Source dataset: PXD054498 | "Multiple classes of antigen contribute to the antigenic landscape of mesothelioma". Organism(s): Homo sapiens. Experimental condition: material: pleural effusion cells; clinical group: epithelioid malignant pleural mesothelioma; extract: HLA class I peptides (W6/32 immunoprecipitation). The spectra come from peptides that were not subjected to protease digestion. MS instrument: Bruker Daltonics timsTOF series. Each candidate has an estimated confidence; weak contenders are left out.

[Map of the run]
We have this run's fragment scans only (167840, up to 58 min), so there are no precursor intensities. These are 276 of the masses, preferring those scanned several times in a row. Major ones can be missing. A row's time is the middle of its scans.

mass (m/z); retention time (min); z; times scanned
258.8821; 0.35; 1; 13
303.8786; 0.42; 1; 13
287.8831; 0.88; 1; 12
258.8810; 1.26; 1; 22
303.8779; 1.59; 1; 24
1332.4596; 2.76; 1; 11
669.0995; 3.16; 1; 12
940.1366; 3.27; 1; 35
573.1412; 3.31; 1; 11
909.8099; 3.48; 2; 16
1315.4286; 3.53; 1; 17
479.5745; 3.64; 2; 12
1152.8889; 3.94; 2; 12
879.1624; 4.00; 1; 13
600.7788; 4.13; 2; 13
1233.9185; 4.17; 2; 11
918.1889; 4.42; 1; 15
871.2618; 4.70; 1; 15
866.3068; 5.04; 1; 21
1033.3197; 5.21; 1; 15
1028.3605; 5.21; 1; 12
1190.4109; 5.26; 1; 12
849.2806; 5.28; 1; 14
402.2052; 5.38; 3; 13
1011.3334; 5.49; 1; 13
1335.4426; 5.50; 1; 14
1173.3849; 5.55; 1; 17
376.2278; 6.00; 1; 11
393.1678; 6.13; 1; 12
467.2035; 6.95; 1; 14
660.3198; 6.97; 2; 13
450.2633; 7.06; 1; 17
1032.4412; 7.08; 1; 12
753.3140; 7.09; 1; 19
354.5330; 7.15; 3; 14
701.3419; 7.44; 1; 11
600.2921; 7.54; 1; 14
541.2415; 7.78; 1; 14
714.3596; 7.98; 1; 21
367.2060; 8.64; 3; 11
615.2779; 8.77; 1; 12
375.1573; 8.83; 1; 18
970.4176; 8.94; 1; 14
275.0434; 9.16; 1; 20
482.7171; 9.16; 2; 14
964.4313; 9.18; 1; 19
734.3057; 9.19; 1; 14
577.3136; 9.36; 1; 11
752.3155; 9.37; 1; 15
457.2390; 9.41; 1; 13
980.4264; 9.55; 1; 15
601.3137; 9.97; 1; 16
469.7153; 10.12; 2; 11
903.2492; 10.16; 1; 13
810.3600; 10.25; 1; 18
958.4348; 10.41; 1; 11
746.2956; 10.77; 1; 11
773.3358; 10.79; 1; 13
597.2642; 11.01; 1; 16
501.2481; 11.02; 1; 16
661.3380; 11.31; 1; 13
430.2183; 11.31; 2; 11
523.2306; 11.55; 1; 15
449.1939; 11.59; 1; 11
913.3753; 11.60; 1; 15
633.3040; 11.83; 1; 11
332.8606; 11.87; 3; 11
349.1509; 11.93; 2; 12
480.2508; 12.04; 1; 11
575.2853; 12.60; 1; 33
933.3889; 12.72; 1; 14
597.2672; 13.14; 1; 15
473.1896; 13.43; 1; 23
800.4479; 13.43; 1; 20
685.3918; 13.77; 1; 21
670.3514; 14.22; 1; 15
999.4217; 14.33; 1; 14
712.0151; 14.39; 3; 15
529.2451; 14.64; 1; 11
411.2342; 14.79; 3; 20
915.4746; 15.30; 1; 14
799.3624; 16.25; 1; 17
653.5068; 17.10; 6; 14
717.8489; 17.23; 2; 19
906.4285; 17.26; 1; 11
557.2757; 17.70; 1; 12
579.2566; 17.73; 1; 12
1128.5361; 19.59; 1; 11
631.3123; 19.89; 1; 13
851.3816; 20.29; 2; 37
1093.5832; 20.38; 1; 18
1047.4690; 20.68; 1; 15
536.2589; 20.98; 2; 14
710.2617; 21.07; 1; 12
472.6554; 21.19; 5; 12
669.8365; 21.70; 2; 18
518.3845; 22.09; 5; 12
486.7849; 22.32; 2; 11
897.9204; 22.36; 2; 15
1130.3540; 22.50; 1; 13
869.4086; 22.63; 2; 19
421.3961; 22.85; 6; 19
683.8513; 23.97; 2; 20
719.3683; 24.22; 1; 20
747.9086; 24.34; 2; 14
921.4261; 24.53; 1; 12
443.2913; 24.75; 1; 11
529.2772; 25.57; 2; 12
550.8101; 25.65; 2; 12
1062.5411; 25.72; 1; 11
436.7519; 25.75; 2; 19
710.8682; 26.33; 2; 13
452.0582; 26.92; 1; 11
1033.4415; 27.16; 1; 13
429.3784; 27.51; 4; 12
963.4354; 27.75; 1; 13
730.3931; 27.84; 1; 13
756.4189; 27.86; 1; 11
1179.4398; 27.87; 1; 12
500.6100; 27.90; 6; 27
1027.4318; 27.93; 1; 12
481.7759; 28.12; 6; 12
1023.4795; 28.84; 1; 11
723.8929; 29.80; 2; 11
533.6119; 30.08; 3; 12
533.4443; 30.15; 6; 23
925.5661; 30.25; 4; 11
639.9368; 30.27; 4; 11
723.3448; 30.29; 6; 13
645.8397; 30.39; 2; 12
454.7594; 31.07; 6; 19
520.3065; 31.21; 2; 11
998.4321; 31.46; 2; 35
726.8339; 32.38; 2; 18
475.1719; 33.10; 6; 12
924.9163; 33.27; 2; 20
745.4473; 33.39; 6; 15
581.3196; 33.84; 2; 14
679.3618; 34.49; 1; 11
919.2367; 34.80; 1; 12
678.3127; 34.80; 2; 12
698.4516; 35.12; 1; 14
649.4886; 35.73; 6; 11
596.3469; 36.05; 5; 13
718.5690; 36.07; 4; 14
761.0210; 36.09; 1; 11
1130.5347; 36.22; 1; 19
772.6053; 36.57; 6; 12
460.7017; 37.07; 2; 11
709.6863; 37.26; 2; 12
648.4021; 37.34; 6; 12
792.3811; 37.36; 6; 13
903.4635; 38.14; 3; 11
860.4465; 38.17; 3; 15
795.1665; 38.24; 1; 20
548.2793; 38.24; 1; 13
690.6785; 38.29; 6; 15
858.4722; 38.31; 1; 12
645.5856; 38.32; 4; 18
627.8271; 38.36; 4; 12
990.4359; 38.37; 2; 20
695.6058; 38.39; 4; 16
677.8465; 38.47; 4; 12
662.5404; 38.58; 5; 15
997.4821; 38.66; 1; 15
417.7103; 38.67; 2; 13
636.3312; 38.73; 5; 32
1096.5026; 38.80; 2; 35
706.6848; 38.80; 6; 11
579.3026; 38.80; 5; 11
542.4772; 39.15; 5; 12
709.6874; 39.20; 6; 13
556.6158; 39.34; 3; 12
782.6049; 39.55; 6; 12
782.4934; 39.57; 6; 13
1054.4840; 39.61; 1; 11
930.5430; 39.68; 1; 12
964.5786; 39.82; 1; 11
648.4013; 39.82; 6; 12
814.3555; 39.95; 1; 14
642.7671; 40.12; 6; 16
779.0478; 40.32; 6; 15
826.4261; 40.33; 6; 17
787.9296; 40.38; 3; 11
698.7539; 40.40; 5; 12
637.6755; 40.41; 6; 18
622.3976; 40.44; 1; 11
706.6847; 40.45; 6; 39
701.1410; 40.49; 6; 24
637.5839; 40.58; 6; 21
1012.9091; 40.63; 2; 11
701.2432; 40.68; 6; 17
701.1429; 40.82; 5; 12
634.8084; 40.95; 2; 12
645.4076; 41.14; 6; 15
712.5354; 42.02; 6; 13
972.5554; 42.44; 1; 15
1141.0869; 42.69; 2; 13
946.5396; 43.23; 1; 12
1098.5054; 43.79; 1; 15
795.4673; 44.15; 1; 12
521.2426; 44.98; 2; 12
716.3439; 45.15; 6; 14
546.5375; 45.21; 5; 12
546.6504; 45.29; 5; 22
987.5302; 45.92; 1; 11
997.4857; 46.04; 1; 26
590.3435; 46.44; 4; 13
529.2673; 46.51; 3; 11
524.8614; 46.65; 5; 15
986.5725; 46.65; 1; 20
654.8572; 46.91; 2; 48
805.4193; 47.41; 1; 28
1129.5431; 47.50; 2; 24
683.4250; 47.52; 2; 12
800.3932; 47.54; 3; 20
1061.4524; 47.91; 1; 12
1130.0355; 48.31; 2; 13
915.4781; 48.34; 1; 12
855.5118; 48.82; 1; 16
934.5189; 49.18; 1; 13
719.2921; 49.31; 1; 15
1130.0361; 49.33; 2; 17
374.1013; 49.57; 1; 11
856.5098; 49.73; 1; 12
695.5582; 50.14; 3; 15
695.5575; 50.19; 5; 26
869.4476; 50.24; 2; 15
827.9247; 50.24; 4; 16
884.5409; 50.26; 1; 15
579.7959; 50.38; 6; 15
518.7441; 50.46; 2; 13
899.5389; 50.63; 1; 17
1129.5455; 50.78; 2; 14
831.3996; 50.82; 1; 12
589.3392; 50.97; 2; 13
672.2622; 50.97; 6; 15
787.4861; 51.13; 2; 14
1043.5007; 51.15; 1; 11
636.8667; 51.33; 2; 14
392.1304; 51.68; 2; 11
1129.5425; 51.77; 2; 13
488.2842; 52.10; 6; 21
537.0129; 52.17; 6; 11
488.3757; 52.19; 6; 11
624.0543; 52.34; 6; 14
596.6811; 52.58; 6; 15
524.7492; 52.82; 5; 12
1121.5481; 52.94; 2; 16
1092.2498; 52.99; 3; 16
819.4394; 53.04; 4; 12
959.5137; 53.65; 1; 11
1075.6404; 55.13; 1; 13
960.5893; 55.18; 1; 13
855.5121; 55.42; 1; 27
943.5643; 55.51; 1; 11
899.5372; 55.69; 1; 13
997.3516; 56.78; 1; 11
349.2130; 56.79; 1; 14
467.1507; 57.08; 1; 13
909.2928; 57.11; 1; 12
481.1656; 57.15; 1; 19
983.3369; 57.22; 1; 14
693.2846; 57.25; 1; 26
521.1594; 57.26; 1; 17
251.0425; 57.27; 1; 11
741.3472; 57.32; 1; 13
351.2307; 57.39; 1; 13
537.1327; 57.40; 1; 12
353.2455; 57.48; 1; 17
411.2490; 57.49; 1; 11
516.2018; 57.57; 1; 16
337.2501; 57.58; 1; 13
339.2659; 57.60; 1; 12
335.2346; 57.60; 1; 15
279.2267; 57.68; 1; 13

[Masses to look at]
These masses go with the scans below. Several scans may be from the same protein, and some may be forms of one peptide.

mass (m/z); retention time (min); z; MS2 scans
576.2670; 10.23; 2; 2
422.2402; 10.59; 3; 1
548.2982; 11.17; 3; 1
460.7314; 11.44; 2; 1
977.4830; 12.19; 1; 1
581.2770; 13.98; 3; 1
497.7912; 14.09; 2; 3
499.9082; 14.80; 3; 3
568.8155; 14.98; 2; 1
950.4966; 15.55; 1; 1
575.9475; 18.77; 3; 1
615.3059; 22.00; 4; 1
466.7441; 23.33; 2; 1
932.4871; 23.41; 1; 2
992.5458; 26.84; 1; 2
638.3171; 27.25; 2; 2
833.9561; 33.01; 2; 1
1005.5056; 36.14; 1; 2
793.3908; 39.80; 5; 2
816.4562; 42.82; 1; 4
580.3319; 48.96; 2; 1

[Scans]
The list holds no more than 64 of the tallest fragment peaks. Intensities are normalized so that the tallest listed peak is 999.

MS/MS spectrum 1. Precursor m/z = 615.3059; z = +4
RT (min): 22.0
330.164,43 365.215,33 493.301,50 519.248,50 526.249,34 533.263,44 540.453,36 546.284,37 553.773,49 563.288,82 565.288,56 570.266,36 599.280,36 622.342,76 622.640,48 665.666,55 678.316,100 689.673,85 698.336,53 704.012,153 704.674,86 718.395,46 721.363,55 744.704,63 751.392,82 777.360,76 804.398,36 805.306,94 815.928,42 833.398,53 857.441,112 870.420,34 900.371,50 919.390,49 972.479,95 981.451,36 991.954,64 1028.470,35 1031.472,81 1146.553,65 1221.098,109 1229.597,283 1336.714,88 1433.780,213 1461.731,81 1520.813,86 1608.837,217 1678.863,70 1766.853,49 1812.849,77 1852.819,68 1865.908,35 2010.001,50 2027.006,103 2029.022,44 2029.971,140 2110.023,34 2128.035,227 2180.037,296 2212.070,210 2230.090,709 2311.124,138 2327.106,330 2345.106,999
Fragment annotation:
y3 +KAF	365.215
y4 +K	493.301
y5 +E	622.342
y6 +E	751.392
y14++	833.398
y15 +F	1812.849
y19	2230.090
y20 +D	2345.106
b3 +IDT	330.164
b14+++	526.249
y17-H2O	2010.001
y19-H2O	2212.070
y20-H2O	2327.106
precursor++	1229.597
Proposed peptide: IDTTSKFGHGRFQTMEEKKAF (confident, 99%)
Protein: Large ribosomal subunit protein uL3 (RPL3, P39023)

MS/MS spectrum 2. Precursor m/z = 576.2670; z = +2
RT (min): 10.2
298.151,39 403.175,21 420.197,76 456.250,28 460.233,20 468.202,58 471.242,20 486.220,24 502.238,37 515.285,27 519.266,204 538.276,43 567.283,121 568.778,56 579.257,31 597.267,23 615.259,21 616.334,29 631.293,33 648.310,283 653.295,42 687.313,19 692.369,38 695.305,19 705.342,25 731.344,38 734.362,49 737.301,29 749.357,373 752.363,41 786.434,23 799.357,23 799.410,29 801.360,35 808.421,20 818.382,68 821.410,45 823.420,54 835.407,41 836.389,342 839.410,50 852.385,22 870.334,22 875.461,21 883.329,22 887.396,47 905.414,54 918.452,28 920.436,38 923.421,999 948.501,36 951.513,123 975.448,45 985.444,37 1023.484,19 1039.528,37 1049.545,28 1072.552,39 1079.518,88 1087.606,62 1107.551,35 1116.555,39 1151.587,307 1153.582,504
Fragment annotation:
y3 +NMR	420.197
y4 +V	519.266
y5 +E	648.310
y6 +T	749.357
y7 +S	836.389
y8 +S	923.421
y4-NH3	502.238
y6-H2O	731.344
y7-H2O	818.382
y8-H2O	905.414
b5-H2O	486.220
b6-H2O	615.259
Proposed peptide: EVSSTEVNMR (confident, 99%)
Protein: Fc receptor-like protein 6 (FCRL6, Q6DN72)

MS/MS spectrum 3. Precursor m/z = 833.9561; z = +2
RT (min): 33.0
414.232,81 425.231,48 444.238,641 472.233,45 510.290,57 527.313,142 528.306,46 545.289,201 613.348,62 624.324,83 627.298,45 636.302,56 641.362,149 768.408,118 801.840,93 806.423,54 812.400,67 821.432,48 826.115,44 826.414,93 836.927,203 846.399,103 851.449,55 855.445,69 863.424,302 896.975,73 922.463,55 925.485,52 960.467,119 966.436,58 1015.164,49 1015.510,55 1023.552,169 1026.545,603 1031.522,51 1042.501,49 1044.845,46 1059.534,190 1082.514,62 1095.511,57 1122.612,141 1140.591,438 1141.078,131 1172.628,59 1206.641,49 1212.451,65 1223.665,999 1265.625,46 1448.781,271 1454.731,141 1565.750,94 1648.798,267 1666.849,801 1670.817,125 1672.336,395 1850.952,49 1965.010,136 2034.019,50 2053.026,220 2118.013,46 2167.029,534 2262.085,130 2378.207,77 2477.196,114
Fragment annotation:
y4	444.238
y5 +T	545.289
y9	1026.545
y10 +N	1140.591
y13 +SNL	1454.731
b4	414.232
b5 +L	527.313
b6 +N	641.362
b9 +PER	1023.552
b10 +V	1122.612
b11 +T	1223.665
b13 +PQ	1448.781
b14++ +S	768.408
b5-NH3	510.290
b6-NH3	624.324
b11-NH3	1206.641
Proposed peptide: LVSNLNPERVTPQSL (confident, 99%)
Protein: Polypyrimidine tract-binding protein 1 (PTBP1, P26599)

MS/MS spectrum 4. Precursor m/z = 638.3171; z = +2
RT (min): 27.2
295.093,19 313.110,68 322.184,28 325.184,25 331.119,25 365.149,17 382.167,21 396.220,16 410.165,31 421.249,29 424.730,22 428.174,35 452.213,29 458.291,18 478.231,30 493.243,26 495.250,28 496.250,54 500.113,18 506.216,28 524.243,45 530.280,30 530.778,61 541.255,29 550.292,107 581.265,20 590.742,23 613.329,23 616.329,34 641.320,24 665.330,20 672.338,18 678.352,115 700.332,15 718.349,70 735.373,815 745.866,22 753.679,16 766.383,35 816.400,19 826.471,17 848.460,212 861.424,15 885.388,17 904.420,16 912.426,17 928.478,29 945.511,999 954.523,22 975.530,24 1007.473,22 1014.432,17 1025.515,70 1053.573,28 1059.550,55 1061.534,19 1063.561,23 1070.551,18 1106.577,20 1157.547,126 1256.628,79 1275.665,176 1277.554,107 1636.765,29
Fragment annotation:
y2 +FR	322.184
y3 +V	421.249
y4 +E	550.292
y5 +Q	678.352
y6 +G	735.373
y7 +L	848.460
y7++	424.730
y8 +P	945.511
y9 +N	1059.550
y9++	530.280
b3 +ESN	331.119
b4 +P	428.174
b5 +L	541.255
y6-NH3	718.349
y8-NH3	928.478
b3-H2O	313.110
b4-H2O	410.165
internal NPL	325.184
internal PLGQ	396.220
Proposed peptide: ESNPLGQEVFR (confident, 99%)
Protein: Zinc finger protein with KRAB and SCAN domains 8 (ZKSCAN8, Q15776)

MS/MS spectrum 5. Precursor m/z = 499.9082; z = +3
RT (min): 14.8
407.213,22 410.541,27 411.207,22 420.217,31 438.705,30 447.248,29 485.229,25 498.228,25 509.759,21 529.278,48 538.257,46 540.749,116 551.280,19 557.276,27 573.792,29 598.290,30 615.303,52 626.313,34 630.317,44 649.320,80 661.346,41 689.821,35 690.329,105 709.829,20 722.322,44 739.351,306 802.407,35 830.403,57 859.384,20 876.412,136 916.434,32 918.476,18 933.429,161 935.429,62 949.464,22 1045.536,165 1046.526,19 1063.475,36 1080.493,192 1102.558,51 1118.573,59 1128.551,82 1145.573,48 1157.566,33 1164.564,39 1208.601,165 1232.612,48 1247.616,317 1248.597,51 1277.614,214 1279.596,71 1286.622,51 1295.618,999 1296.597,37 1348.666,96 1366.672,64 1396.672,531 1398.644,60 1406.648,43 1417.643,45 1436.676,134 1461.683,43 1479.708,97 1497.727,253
Fragment annotation:
y6	739.351
y7 +H	876.412
y7++	438.705
y8 +G	933.429
y9 +F	1080.493
y9++	540.749
y10 +K	1208.601
y11 +S	1295.618
y12 +T	1396.672
b11	1247.616
b12 +T	1348.666
y6-NH3	722.322
y7-NH3	859.384
y9-NH3	1063.475
y11-H2O	1277.614
y12-H2O++	689.821
y12-NH3++	690.329
b10-H2O++	551.280
b11-H2O++	615.303
precursor	1497.727
internal SKFG	420.217
Proposed peptide: TTSKFGHGRFQTM (confident, 99%)
Protein: Large ribosomal subunit protein uL3 (RPL3, P39023)

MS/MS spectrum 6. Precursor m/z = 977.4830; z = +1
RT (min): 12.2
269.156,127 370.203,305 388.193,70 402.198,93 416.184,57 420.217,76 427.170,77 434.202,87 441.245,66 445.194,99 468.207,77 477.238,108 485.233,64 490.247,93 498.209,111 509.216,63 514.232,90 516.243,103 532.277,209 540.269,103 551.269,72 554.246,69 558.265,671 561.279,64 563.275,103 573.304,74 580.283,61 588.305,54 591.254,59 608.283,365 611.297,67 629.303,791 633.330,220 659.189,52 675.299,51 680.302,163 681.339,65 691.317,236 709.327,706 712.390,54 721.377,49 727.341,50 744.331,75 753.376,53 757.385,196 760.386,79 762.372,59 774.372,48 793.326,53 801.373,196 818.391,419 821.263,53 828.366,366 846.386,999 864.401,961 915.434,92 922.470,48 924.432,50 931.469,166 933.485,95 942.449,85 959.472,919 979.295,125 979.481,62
Fragment annotation:
y2 +HI	269.156
y3 +T	370.203
y5 +GM	558.265
y6 +A	629.303
y7 +K	757.385
b4	420.217
b5 +G	477.238
b6 +M	608.283
b7 +T	709.327
b8 +H	846.386
y5-H2O	540.269
y6-H2O	611.297
b4-H2O	402.198
b6-NH3	591.254
b7-H2O	691.317
b8-H2O	828.366
a6	580.283
a7	681.339
a8	818.391
precursor-H2O	959.472
internal KAGM	388.193
internal GMTH	427.170
Proposed peptide: GYKAGMTHI (confident, 99%)
Protein: Large ribosomal subunit protein uL3 (RPL3, P39023)

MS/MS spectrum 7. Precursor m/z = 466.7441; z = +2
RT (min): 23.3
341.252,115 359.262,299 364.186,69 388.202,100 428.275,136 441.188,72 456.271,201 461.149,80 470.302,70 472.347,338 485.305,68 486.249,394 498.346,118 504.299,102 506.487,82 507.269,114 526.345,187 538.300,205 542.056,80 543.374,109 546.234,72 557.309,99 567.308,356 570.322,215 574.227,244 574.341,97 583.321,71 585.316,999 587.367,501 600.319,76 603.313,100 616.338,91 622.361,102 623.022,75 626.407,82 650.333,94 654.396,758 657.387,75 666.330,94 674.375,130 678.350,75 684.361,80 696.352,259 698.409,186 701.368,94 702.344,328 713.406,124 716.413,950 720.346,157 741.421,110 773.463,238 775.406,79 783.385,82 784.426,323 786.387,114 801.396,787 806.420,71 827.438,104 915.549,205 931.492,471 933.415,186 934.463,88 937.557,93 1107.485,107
Fragment annotation:
y3 +KVL	359.262
y4 +L	472.347
y5 +D	587.367
y6 +E	716.413
b4	461.149
b5 +L	574.227
b7 +KV	801.396
y3-H2O	341.252
y6-H2O	698.409
y7-H2O	827.438
b7-H2O	783.385
a5	546.234
internal EDLK	486.249
Proposed peptide: SEEDLKVL (confident, 99%)
Protein: Polypyrimidine tract-binding protein 1 (PTBP1, P26599)

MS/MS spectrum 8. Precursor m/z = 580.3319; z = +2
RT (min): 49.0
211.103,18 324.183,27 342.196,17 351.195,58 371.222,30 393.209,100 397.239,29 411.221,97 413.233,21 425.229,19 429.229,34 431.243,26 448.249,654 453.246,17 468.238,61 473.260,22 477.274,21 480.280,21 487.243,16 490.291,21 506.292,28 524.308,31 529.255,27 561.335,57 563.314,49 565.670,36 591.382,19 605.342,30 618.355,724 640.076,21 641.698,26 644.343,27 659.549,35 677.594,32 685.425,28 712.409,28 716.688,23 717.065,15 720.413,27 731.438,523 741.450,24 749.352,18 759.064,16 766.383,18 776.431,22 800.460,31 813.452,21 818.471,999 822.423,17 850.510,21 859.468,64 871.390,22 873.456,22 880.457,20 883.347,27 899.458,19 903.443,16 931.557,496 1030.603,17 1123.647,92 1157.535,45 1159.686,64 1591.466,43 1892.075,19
Fragment annotation:
y3 +FGK	351.195
y4 +P	448.249
y5 +L	561.335
y6 +G	618.355
y7 +L	731.438
y8 +S	818.471
y9 +I	931.557
y10 +V	1030.603
b3 +EVI	342.196
b4 +S	429.229
b7 +LGL	712.409
y8-H2O	800.460
b2-H2O	211.103
b3-H2O	324.183
b4-H2O	411.221
b5-H2O	524.308
internal ISLG	371.222
Proposed peptide: EVISLGLPFGK (confident, 99%)
Protein: Polypyrimidine tract-binding protein 1 (PTBP1, P26599)

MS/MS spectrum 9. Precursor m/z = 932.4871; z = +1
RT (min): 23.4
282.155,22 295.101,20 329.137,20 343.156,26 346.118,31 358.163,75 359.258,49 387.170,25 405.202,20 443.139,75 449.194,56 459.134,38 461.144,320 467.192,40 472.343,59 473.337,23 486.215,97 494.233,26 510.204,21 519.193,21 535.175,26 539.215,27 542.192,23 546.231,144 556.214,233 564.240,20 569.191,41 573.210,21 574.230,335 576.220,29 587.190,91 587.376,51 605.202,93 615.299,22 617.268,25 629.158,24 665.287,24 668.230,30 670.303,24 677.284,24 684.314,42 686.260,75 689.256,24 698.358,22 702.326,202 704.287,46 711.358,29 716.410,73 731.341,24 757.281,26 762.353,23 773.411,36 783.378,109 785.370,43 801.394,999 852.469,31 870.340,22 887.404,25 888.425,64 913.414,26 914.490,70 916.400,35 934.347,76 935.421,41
Same neutral mass as scan 7, in a different charge state and at about the same time. Recurring here: scan 7's b4, b5, b7, y3, y4, y5 and y6.
Fragment annotation:
y3 +KVL	359.258
y4 +L	472.343
y5 +D	587.376
y6 +E	716.410
b3 +SEE	346.118
b4 +D	461.144
b5 +L	574.230
b6 +K	702.326
b7 +V	801.394
b4-H2O	443.139
b5-H2O	556.214
b6-H2O	684.314
b7-H2O	783.378
a5	546.231
precursor-H2O	914.490
Proposed peptide: SEEDLKVL (confident, 99%)
Protein: Polypyrimidine tract-binding protein 1 (PTBP1, P26599)

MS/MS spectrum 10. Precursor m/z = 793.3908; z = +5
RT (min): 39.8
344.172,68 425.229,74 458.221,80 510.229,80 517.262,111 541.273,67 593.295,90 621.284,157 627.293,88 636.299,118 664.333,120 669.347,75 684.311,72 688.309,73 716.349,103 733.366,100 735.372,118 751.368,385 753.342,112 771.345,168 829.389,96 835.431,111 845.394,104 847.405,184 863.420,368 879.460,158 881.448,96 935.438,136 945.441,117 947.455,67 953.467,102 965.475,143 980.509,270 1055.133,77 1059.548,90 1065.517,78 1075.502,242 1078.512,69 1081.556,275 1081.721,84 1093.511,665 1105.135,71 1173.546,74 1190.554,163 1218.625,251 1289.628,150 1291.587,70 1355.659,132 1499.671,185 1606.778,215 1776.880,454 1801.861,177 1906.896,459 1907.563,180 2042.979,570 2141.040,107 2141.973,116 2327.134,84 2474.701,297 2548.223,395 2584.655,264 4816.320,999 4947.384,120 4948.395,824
Fragment annotation: nothing assigned
Proposed peptide: no reliable match

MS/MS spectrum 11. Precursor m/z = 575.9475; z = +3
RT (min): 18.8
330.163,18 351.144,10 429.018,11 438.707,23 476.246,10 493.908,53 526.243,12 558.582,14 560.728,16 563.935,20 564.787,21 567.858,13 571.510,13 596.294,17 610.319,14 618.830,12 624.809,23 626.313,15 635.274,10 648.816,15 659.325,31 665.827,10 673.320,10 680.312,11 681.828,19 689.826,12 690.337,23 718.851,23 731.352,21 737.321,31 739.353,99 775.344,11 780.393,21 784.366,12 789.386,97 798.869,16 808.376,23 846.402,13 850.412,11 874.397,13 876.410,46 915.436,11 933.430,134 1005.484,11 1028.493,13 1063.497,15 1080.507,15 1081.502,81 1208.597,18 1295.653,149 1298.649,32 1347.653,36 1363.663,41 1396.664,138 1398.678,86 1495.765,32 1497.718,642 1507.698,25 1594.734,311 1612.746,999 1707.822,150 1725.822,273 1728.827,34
Compared with scan 5, the neutral mass is about 228.12 Da heavier. The peaks in common include scan 5's y6, y7, y7++, y8, y9, y10 and y12.
Fragment annotation:
y6	739.353
y7 +H	876.410
y7++	438.707
y8 +G	933.430
y9 +F	1080.507
y10 +K	1208.597
y11 +S	1295.653
y12 +T	1396.664
y13 +T	1497.718
y14 +D	1612.746
b3 +IDT	330.163
b8	850.412
b12	1347.653
y8-H2O	915.436
y10-NH3++	596.294
y12-H2O++	689.826
y12-NH3++	690.337
y14-H2O	1594.734
b12-NH3++	665.827
b14-NH3++	780.393
precursor	1725.822
Proposed peptide: IDTTSKFGHGRFQTM (confident, 99%)
Protein: Large ribosomal subunit protein uL3 (RPL3, P39023)

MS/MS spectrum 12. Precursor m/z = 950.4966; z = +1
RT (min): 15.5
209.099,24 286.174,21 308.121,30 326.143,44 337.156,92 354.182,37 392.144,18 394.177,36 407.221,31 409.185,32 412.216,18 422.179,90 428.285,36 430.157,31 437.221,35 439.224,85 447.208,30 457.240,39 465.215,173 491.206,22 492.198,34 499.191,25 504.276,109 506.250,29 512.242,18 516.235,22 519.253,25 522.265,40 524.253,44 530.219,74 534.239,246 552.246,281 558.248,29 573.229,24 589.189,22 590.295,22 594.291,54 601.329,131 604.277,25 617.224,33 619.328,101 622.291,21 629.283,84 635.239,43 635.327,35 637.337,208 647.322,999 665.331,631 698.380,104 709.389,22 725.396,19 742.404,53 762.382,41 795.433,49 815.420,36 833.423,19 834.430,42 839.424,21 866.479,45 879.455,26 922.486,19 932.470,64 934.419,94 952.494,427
Fragment annotation:
y3 +PAV	286.174
y7	742.404
y8 +H	879.455
b2 +AH	209.099
b3 +Q	337.156
b4 +Q	465.215
b5 +S	552.246
b6 +I	665.331
b7 +P	762.382
b8 +A	833.423
b4-H2O	447.208
b5-H2O	534.239
b6-H2O	647.322
b8-H2O	815.420
a4	437.221
a5	524.253
a6	637.337
precursor-H2O	932.470
internal HQQ	394.177
internal QQSI	457.240
Proposed peptide: AHQQSIPAV (confident, 99%)
Protein: V-type proton ATPase subunit F (ATP6V1F, Q16864)

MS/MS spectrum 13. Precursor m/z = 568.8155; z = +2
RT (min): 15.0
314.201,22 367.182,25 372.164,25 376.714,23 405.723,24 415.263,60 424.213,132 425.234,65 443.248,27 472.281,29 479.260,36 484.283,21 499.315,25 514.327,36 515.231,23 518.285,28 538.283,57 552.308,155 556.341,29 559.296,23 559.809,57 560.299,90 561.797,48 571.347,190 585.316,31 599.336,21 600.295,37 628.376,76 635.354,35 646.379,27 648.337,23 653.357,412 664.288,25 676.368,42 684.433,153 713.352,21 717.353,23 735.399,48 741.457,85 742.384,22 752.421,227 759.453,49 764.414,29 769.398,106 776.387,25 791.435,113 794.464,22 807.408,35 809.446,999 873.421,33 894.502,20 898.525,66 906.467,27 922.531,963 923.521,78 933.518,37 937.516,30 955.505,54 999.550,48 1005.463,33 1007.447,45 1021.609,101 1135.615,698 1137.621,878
Fragment annotation:
y4	424.213
y5 +K	552.308
y6 +T	653.357
y7 +V	752.421
y7++	376.714
y8 +G	809.446
y9 +I	922.531
y10 +V	1021.609
b6	585.316
b9 +KGK	898.525
y6-H2O	635.354
y7-NH3	735.399
y8-H2O	791.435
precursor-H2O++	559.809
precursor-NH3++	560.299
internal TKGK	415.263
y9 M+1	923.521
Proposed peptide: DVIGVTKGKGY (confident, 99%)
Protein: Large ribosomal subunit protein uL3 (RPL3, P39023)

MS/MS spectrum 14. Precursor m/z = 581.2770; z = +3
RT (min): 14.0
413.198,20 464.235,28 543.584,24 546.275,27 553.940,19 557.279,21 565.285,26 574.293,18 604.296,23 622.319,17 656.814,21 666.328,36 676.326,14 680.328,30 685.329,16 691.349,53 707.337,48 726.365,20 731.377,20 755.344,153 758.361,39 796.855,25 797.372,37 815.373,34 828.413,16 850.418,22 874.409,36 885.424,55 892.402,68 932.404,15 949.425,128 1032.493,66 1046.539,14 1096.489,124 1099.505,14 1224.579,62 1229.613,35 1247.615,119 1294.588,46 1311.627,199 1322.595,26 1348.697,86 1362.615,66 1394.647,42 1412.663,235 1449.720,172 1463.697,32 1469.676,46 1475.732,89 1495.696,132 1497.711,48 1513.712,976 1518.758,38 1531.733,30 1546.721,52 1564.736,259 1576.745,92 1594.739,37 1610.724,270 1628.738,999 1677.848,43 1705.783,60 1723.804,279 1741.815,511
Compared with scan 11, the neutral mass is about 15.99 Da heavier. The peaks in common include scan 11's b8. Shifted by that mass: scan 11's y6 to 755.344, y7 to 892.402, y8 to 949.425, y9 to 1096.489, y10 to 1224.579.
Fragment annotation:
y6	755.344
y7 +H	892.402
y8 +G	949.425
y9 +F	1096.489
y10 +K	1224.579
y11 +S	1311.627
y12 +T	1412.663
y13 +T	1513.712
y14 +D	1628.738
y14+++	543.584
b8	850.418
b13	1475.732
y6-CH4SO	691.349
y7-CH4SO	828.413
y8-CH4SO	885.424
y8-NH3	932.404
y9-CH4SO	1032.493
y11-CH4SO	1247.615
y11-NH3	1294.588
y12-H2O	1394.647
y13-CH4SO	1449.720
y13-H2O	1495.696
y14-CH4SO	1564.736
y14-H2O	1610.724
b4-H2O	413.198
precursor	1741.815
Proposed peptide: IDTTSKFGHGRFQTM(ox) (confident, 99%)
Protein: Large ribosomal subunit protein uL3 (RPL3, P39023)

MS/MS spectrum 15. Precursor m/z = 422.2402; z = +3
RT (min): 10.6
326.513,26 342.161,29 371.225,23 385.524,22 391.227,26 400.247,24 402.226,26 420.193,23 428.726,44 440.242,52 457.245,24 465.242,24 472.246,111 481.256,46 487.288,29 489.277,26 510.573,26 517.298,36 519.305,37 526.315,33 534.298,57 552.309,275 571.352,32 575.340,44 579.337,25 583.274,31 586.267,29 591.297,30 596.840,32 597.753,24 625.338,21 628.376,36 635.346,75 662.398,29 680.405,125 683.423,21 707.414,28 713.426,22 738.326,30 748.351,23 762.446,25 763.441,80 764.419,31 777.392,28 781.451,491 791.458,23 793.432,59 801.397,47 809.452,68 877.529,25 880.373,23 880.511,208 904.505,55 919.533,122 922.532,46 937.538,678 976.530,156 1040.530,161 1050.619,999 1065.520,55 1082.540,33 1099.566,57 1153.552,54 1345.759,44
Against scan 13, this peptide measures about 128.08 Da heavier. Moved by the same mass: scan 13's y4 to 552.309 (y5 here), y5 to 680.405 (y6 here), y6 to 781.451 (y7 here), y7 to 880.511 (y8 here), y8 to 937.538 (y9 here).
Fragment annotation:
y5	552.309
y6 +K	680.405
y7 +T	781.451
y7++	391.227
y8 +V	880.511
y9 +G	937.538
y10 +I	1050.619
y11++ +V	575.340
b7	713.426
y7-H2O	763.441
y7-NH3	764.419
y9-H2O	919.533
y10-NH3++	517.298
internal IGVT	371.225
Proposed peptide: DVIGVTKGKGYK (confident, 99%)
Protein: Large ribosomal subunit protein uL3 (RPL3, P39023)

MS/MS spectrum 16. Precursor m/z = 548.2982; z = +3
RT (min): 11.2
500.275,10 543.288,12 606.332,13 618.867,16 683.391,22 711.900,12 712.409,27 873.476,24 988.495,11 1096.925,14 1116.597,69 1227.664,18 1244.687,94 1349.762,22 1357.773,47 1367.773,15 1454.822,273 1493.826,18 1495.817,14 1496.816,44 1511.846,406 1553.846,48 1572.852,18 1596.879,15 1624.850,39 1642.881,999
Fragment annotation:
y8	873.476
y9 +D	988.495
y10 +K	1116.597
y11 +K	1244.687
y12 +L	1357.773
y13 +P	1454.822
y14 +G	1511.846
b12	1367.773
b13 +E	1496.816
b14 +G	1553.846
y11-NH3	1227.664
y14-H2O	1493.826
b12-H2O	1349.762
precursor	1642.881
Proposed peptide: MGPLKKDRIAKEEGA (confident, 99%)
Protein: Large ribosomal subunit protein uL3 (RPL3, P39023)

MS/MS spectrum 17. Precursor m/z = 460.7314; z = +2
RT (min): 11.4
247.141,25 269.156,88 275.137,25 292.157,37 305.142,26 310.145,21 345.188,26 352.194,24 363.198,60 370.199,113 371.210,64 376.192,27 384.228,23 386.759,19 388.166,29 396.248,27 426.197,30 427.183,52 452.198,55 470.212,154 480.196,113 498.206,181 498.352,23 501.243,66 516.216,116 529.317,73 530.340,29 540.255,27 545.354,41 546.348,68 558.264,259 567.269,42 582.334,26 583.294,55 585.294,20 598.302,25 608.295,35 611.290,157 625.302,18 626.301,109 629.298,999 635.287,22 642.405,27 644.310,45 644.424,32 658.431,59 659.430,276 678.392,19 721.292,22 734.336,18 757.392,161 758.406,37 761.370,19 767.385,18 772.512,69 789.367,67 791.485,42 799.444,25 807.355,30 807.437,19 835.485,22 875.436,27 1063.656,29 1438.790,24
Relative to scan 6, this peptide measures about 57.03 Da lighter. Recurring here: that scan's y2, y3, y5, y6 and y7. Shifted by that mass: that scan's b4 to 363.198 (b3 here), b8 to 789.367 (b7 here).
Fragment annotation:
y2 +HI	269.156
y3 +T	370.199
y4 +M	501.243
y5 +G	558.264
y6 +A	629.298
y7 +K	757.392
b2 +YK	292.157
b3 +A	363.198
b7	789.367
y3-H2O	352.194
y5-H2O	540.255
y6-H2O	611.290
b2-NH3	275.137
b3-H2O	345.188
b6-NH3	635.287
a7	761.370
y7 M+1	758.406
Proposed peptide: YKAGMTHI (confident, 99%)
Protein: Large ribosomal subunit protein uL3 (RPL3, P39023)

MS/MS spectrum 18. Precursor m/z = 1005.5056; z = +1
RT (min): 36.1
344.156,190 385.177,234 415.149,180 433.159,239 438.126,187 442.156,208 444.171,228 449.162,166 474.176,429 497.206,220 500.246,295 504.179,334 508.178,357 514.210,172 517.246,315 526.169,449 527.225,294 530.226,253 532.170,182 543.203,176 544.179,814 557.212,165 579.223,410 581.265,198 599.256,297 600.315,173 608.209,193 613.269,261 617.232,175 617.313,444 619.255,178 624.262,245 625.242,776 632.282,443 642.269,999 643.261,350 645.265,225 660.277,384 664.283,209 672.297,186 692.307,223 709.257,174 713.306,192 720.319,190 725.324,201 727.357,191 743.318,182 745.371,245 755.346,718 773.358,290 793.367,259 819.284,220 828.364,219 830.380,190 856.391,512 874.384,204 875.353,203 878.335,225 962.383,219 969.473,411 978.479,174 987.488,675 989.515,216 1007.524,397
Fragment annotation:
b4	474.176
b6 +SV	660.277
b7 +L	773.358
b8 +T	874.384
b5-H2O	543.203
b5-NH3	544.179
b6-H2O	642.269
b6-NH3	643.261
b7-H2O	755.346
b8-H2O	856.391
a6	632.282
a7	745.371
precursor-H2O	987.488
internal ESES	433.159
Proposed peptide: QESESVLTL (leaning, 80%) / FWYYITL (doubtful, 15%)
Protein: Serine/threonine-protein phosphatase 2B catalytic subunit gamma isoform (PPP3CC, P48454), if the peptide is right

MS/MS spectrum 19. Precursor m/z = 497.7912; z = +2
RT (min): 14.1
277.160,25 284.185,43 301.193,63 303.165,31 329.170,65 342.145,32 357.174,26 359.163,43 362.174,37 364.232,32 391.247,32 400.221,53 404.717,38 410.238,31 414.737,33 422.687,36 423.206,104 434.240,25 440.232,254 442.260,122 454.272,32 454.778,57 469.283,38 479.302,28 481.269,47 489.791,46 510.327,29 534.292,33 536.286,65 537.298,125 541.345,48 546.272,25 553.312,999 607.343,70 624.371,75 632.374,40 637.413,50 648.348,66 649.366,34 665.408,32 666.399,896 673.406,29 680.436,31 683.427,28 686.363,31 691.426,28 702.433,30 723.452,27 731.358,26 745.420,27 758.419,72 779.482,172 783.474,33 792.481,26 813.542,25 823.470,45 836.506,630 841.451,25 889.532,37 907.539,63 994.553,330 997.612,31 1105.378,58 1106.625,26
Fragment annotation:
y3 +HQR	440.232
y4 +L	553.312
y4++	277.160
y5 +I	666.399
y6 +L	779.482
y7 +G	836.506
y8 +A	907.539
y8++	454.272
b5	442.260
y3-NH3	423.206
y4-NH3	536.286
y5-NH3	649.366
y7-NH3++	410.238
internal ILH	364.232
Proposed peptide: SAGLILHQR (confident, 98%)
Protein: Zinc finger protein with KRAB and SCAN domains 8 (ZKSCAN8, Q15776)

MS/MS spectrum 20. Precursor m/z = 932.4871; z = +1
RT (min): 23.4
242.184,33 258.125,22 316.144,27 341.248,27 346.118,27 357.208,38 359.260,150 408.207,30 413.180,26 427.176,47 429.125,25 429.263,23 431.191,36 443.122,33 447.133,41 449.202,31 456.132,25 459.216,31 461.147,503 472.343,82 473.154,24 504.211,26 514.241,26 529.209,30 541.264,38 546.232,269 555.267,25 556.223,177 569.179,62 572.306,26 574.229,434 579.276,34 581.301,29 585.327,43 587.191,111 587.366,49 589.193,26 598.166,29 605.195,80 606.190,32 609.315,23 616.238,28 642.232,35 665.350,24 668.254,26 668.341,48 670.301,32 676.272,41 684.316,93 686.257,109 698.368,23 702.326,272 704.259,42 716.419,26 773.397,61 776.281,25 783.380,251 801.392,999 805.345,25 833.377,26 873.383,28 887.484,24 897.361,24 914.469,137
Same precursor as scan 9 and at about the same time. The peaks in common include that scan's b4, b5, b6, b7, y3, y4, y5 and y6.
Fragment annotation:
y3 +KVL	359.260
y4 +L	472.343
y5 +D	587.366
y6 +E	716.419
b3 +SEE	346.118
b4 +D	461.147
b5 +L	574.229
b6 +K	702.326
b7 +V	801.392
y3-H2O	341.248
b5-H2O	556.223
b6-H2O	684.316
b7-H2O	783.380
a5	546.232
a7	773.397
precursor-H2O	914.469
internal LK	242.184
internal DLK	357.208
Proposed peptide: SEEDLKVL (confident, 99%)
Protein: Polypyrimidine tract-binding protein 1 (PTBP1, P26599)

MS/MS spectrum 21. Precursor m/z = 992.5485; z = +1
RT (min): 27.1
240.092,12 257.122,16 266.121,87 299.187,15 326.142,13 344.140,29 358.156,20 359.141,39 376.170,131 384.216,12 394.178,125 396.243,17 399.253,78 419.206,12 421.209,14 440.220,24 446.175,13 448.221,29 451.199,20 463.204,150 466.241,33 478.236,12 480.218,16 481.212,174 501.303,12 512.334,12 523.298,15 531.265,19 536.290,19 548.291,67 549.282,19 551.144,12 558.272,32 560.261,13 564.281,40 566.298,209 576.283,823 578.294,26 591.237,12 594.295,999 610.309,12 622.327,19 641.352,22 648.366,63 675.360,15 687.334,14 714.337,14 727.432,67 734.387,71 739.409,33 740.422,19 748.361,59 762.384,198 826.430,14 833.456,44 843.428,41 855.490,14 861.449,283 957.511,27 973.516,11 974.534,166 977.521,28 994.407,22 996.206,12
Fragment annotation:
y4	399.253
y5 +I	512.334
y7 +QS	727.432
y8 +Q	855.490
b2 +HQ	266.121
b3 +Q	394.178
b4 +S	481.212
b5 +I	594.295
b7 +PA	762.384
b8 +V	861.449
b4-H2O	463.204
b5-H2O	576.283
b8-H2O	843.428
a5	566.298
a7	734.387
a8	833.456
precursor-H2O	974.534
internal QQ	257.122
Proposed peptide: HQQSIPAVL (confident, 99%)
Protein: V-type proton ATPase subunit F (ATP6V1F, Q16864)

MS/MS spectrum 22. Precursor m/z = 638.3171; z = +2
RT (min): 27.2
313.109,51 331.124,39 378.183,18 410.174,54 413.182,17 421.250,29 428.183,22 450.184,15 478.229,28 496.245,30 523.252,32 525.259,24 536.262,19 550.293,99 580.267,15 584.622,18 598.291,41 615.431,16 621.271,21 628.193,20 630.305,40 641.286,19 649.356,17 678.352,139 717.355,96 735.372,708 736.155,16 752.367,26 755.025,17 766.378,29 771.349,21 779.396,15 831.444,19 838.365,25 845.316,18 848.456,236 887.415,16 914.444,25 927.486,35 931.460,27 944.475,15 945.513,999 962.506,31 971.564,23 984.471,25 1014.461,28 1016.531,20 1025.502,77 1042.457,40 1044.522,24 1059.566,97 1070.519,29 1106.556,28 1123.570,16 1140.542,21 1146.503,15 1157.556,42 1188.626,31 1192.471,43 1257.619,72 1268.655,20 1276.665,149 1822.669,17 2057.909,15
The same precursor as scan 4 and at about the same time. Shared peaks include scan 4's b4, y3, y4, y5, y6, y7, y8 and y9.
Fragment annotation:
y3 +VFR	421.250
y4 +E	550.293
y5 +Q	678.352
y6 +G	735.372
y7 +L	848.456
y8 +P	945.513
y9 +N	1059.566
b3 +ESN	331.124
b4 +P	428.183
b6 +LG	598.291
y6-H2O	717.355
y7-NH3	831.444
y8-H2O	927.486
b3-H2O	313.109
b4-H2O	410.174
b5-H2O	523.252
b6-H2O	580.267
b8-NH3	838.365
internal PLGQE	525.259
Proposed peptide: ESNPLGQEVFR (confident, 99%)
Protein: Zinc finger protein with KRAB and SCAN domains 8 (ZKSCAN8, Q15776)

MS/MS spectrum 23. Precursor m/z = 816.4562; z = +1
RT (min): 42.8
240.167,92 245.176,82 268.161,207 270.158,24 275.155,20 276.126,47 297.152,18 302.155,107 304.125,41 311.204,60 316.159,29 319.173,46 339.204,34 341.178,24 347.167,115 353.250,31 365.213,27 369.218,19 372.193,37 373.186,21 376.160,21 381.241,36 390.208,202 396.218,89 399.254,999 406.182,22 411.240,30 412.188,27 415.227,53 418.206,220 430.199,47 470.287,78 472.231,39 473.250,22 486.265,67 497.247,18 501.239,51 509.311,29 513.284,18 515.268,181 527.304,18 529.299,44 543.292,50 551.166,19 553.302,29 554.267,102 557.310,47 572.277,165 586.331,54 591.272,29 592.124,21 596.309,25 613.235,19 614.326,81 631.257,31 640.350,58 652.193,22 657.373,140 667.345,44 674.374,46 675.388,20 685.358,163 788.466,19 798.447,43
Fragment annotation:
y2 +II	245.176
y4 +PG	399.254
y5 +A	470.287
y6 +G	527.304
y7 +F	674.374
b4	347.167
b5 +A	418.206
b6 +P	515.268
b7 +G	572.277
b8 +I	685.358
y4-H2O	381.241
b6-H2O	497.247
b7-H2O	554.267
b8-H2O	667.345
a4	319.173
a5	390.208
a8	657.373
precursor-H2O	798.447
internal PGI	268.161
internal AFG	276.126
internal APGI	339.204
internal FGAP	373.186
y7 M+1	675.388
Proposed peptide: AAFGAPGII (confident, 99%)
Protein: Polypyrimidine tract-binding protein 1 (PTBP1, P26599) (or a close relative)

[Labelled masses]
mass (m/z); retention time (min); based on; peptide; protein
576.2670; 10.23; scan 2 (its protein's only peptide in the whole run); EVSSTEVNMR; FCRL6 (rests on one peptide)
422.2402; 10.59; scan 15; DVIGVTKGKGYK; RPL3
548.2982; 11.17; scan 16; MGPLKKDRIAKEEGA; RPL3
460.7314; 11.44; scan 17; YKAGMTHI; RPL3
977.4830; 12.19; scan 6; GYKAGMTHI; RPL3
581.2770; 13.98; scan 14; IDTTSKFGHGRFQTM(ox); RPL3
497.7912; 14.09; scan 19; SAGLILHQR; ZKSCAN8
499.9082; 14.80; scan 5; TTSKFGHGRFQTM; RPL3
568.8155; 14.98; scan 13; DVIGVTKGKGY; RPL3
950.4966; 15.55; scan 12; AHQQSIPAV; ATP6V1F
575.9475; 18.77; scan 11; IDTTSKFGHGRFQTM; RPL3
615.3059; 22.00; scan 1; IDTTSKFGHGRFQTMEEKKAF; RPL3
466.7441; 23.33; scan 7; SEEDLKVL; PTBP1
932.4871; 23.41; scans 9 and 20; SEEDLKVL; PTBP1
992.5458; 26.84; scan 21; HQQSIPAVL; ATP6V1F
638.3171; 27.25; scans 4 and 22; ESNPLGQEVFR; ZKSCAN8
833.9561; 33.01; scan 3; LVSNLNPERVTPQSL; PTBP1
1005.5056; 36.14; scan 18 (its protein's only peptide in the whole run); QESESVLTL (uncertain); PPP3CC, if the peptide is right (rests on one peptide)
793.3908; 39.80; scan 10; not assigned; -
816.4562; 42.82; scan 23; AAFGAPGII; PTBP1 (or a close relative)
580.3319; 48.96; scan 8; EVISLGLPFGK; PTBP1

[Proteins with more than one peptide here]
- Scans 1, 5, 6, 11, 13, 14, 15, 16 and 17: 8 peptides of Large ribosomal subunit protein uL3 (RPL3, P39023). These scans cover residues 48-56, 218-229 and 368-403 of its 403 residues.
- Scans 3, 7, 8, 9, 20 and 23: 4 peptides of Polypyrimidine tract-binding protein 1 (PTBP1, P26599). These scans cover residues 74-84, 295-303, 366-380 and 492-499 of its 557 residues. 1 of the peptides could also come from a close relative.
- Scans 4, 19 and 22: 2 peptides of Zinc finger protein with KRAB and SCAN domains 8 (ZKSCAN8, Q15776). These scans cover residues 41-51 and 418-426 of its 578 residues.
- Scans 12 and 21: 2 peptides of V-type proton ATPase subunit F (ATP6V1F, Q16864). These scans cover residues 80-89 of its 119 residues.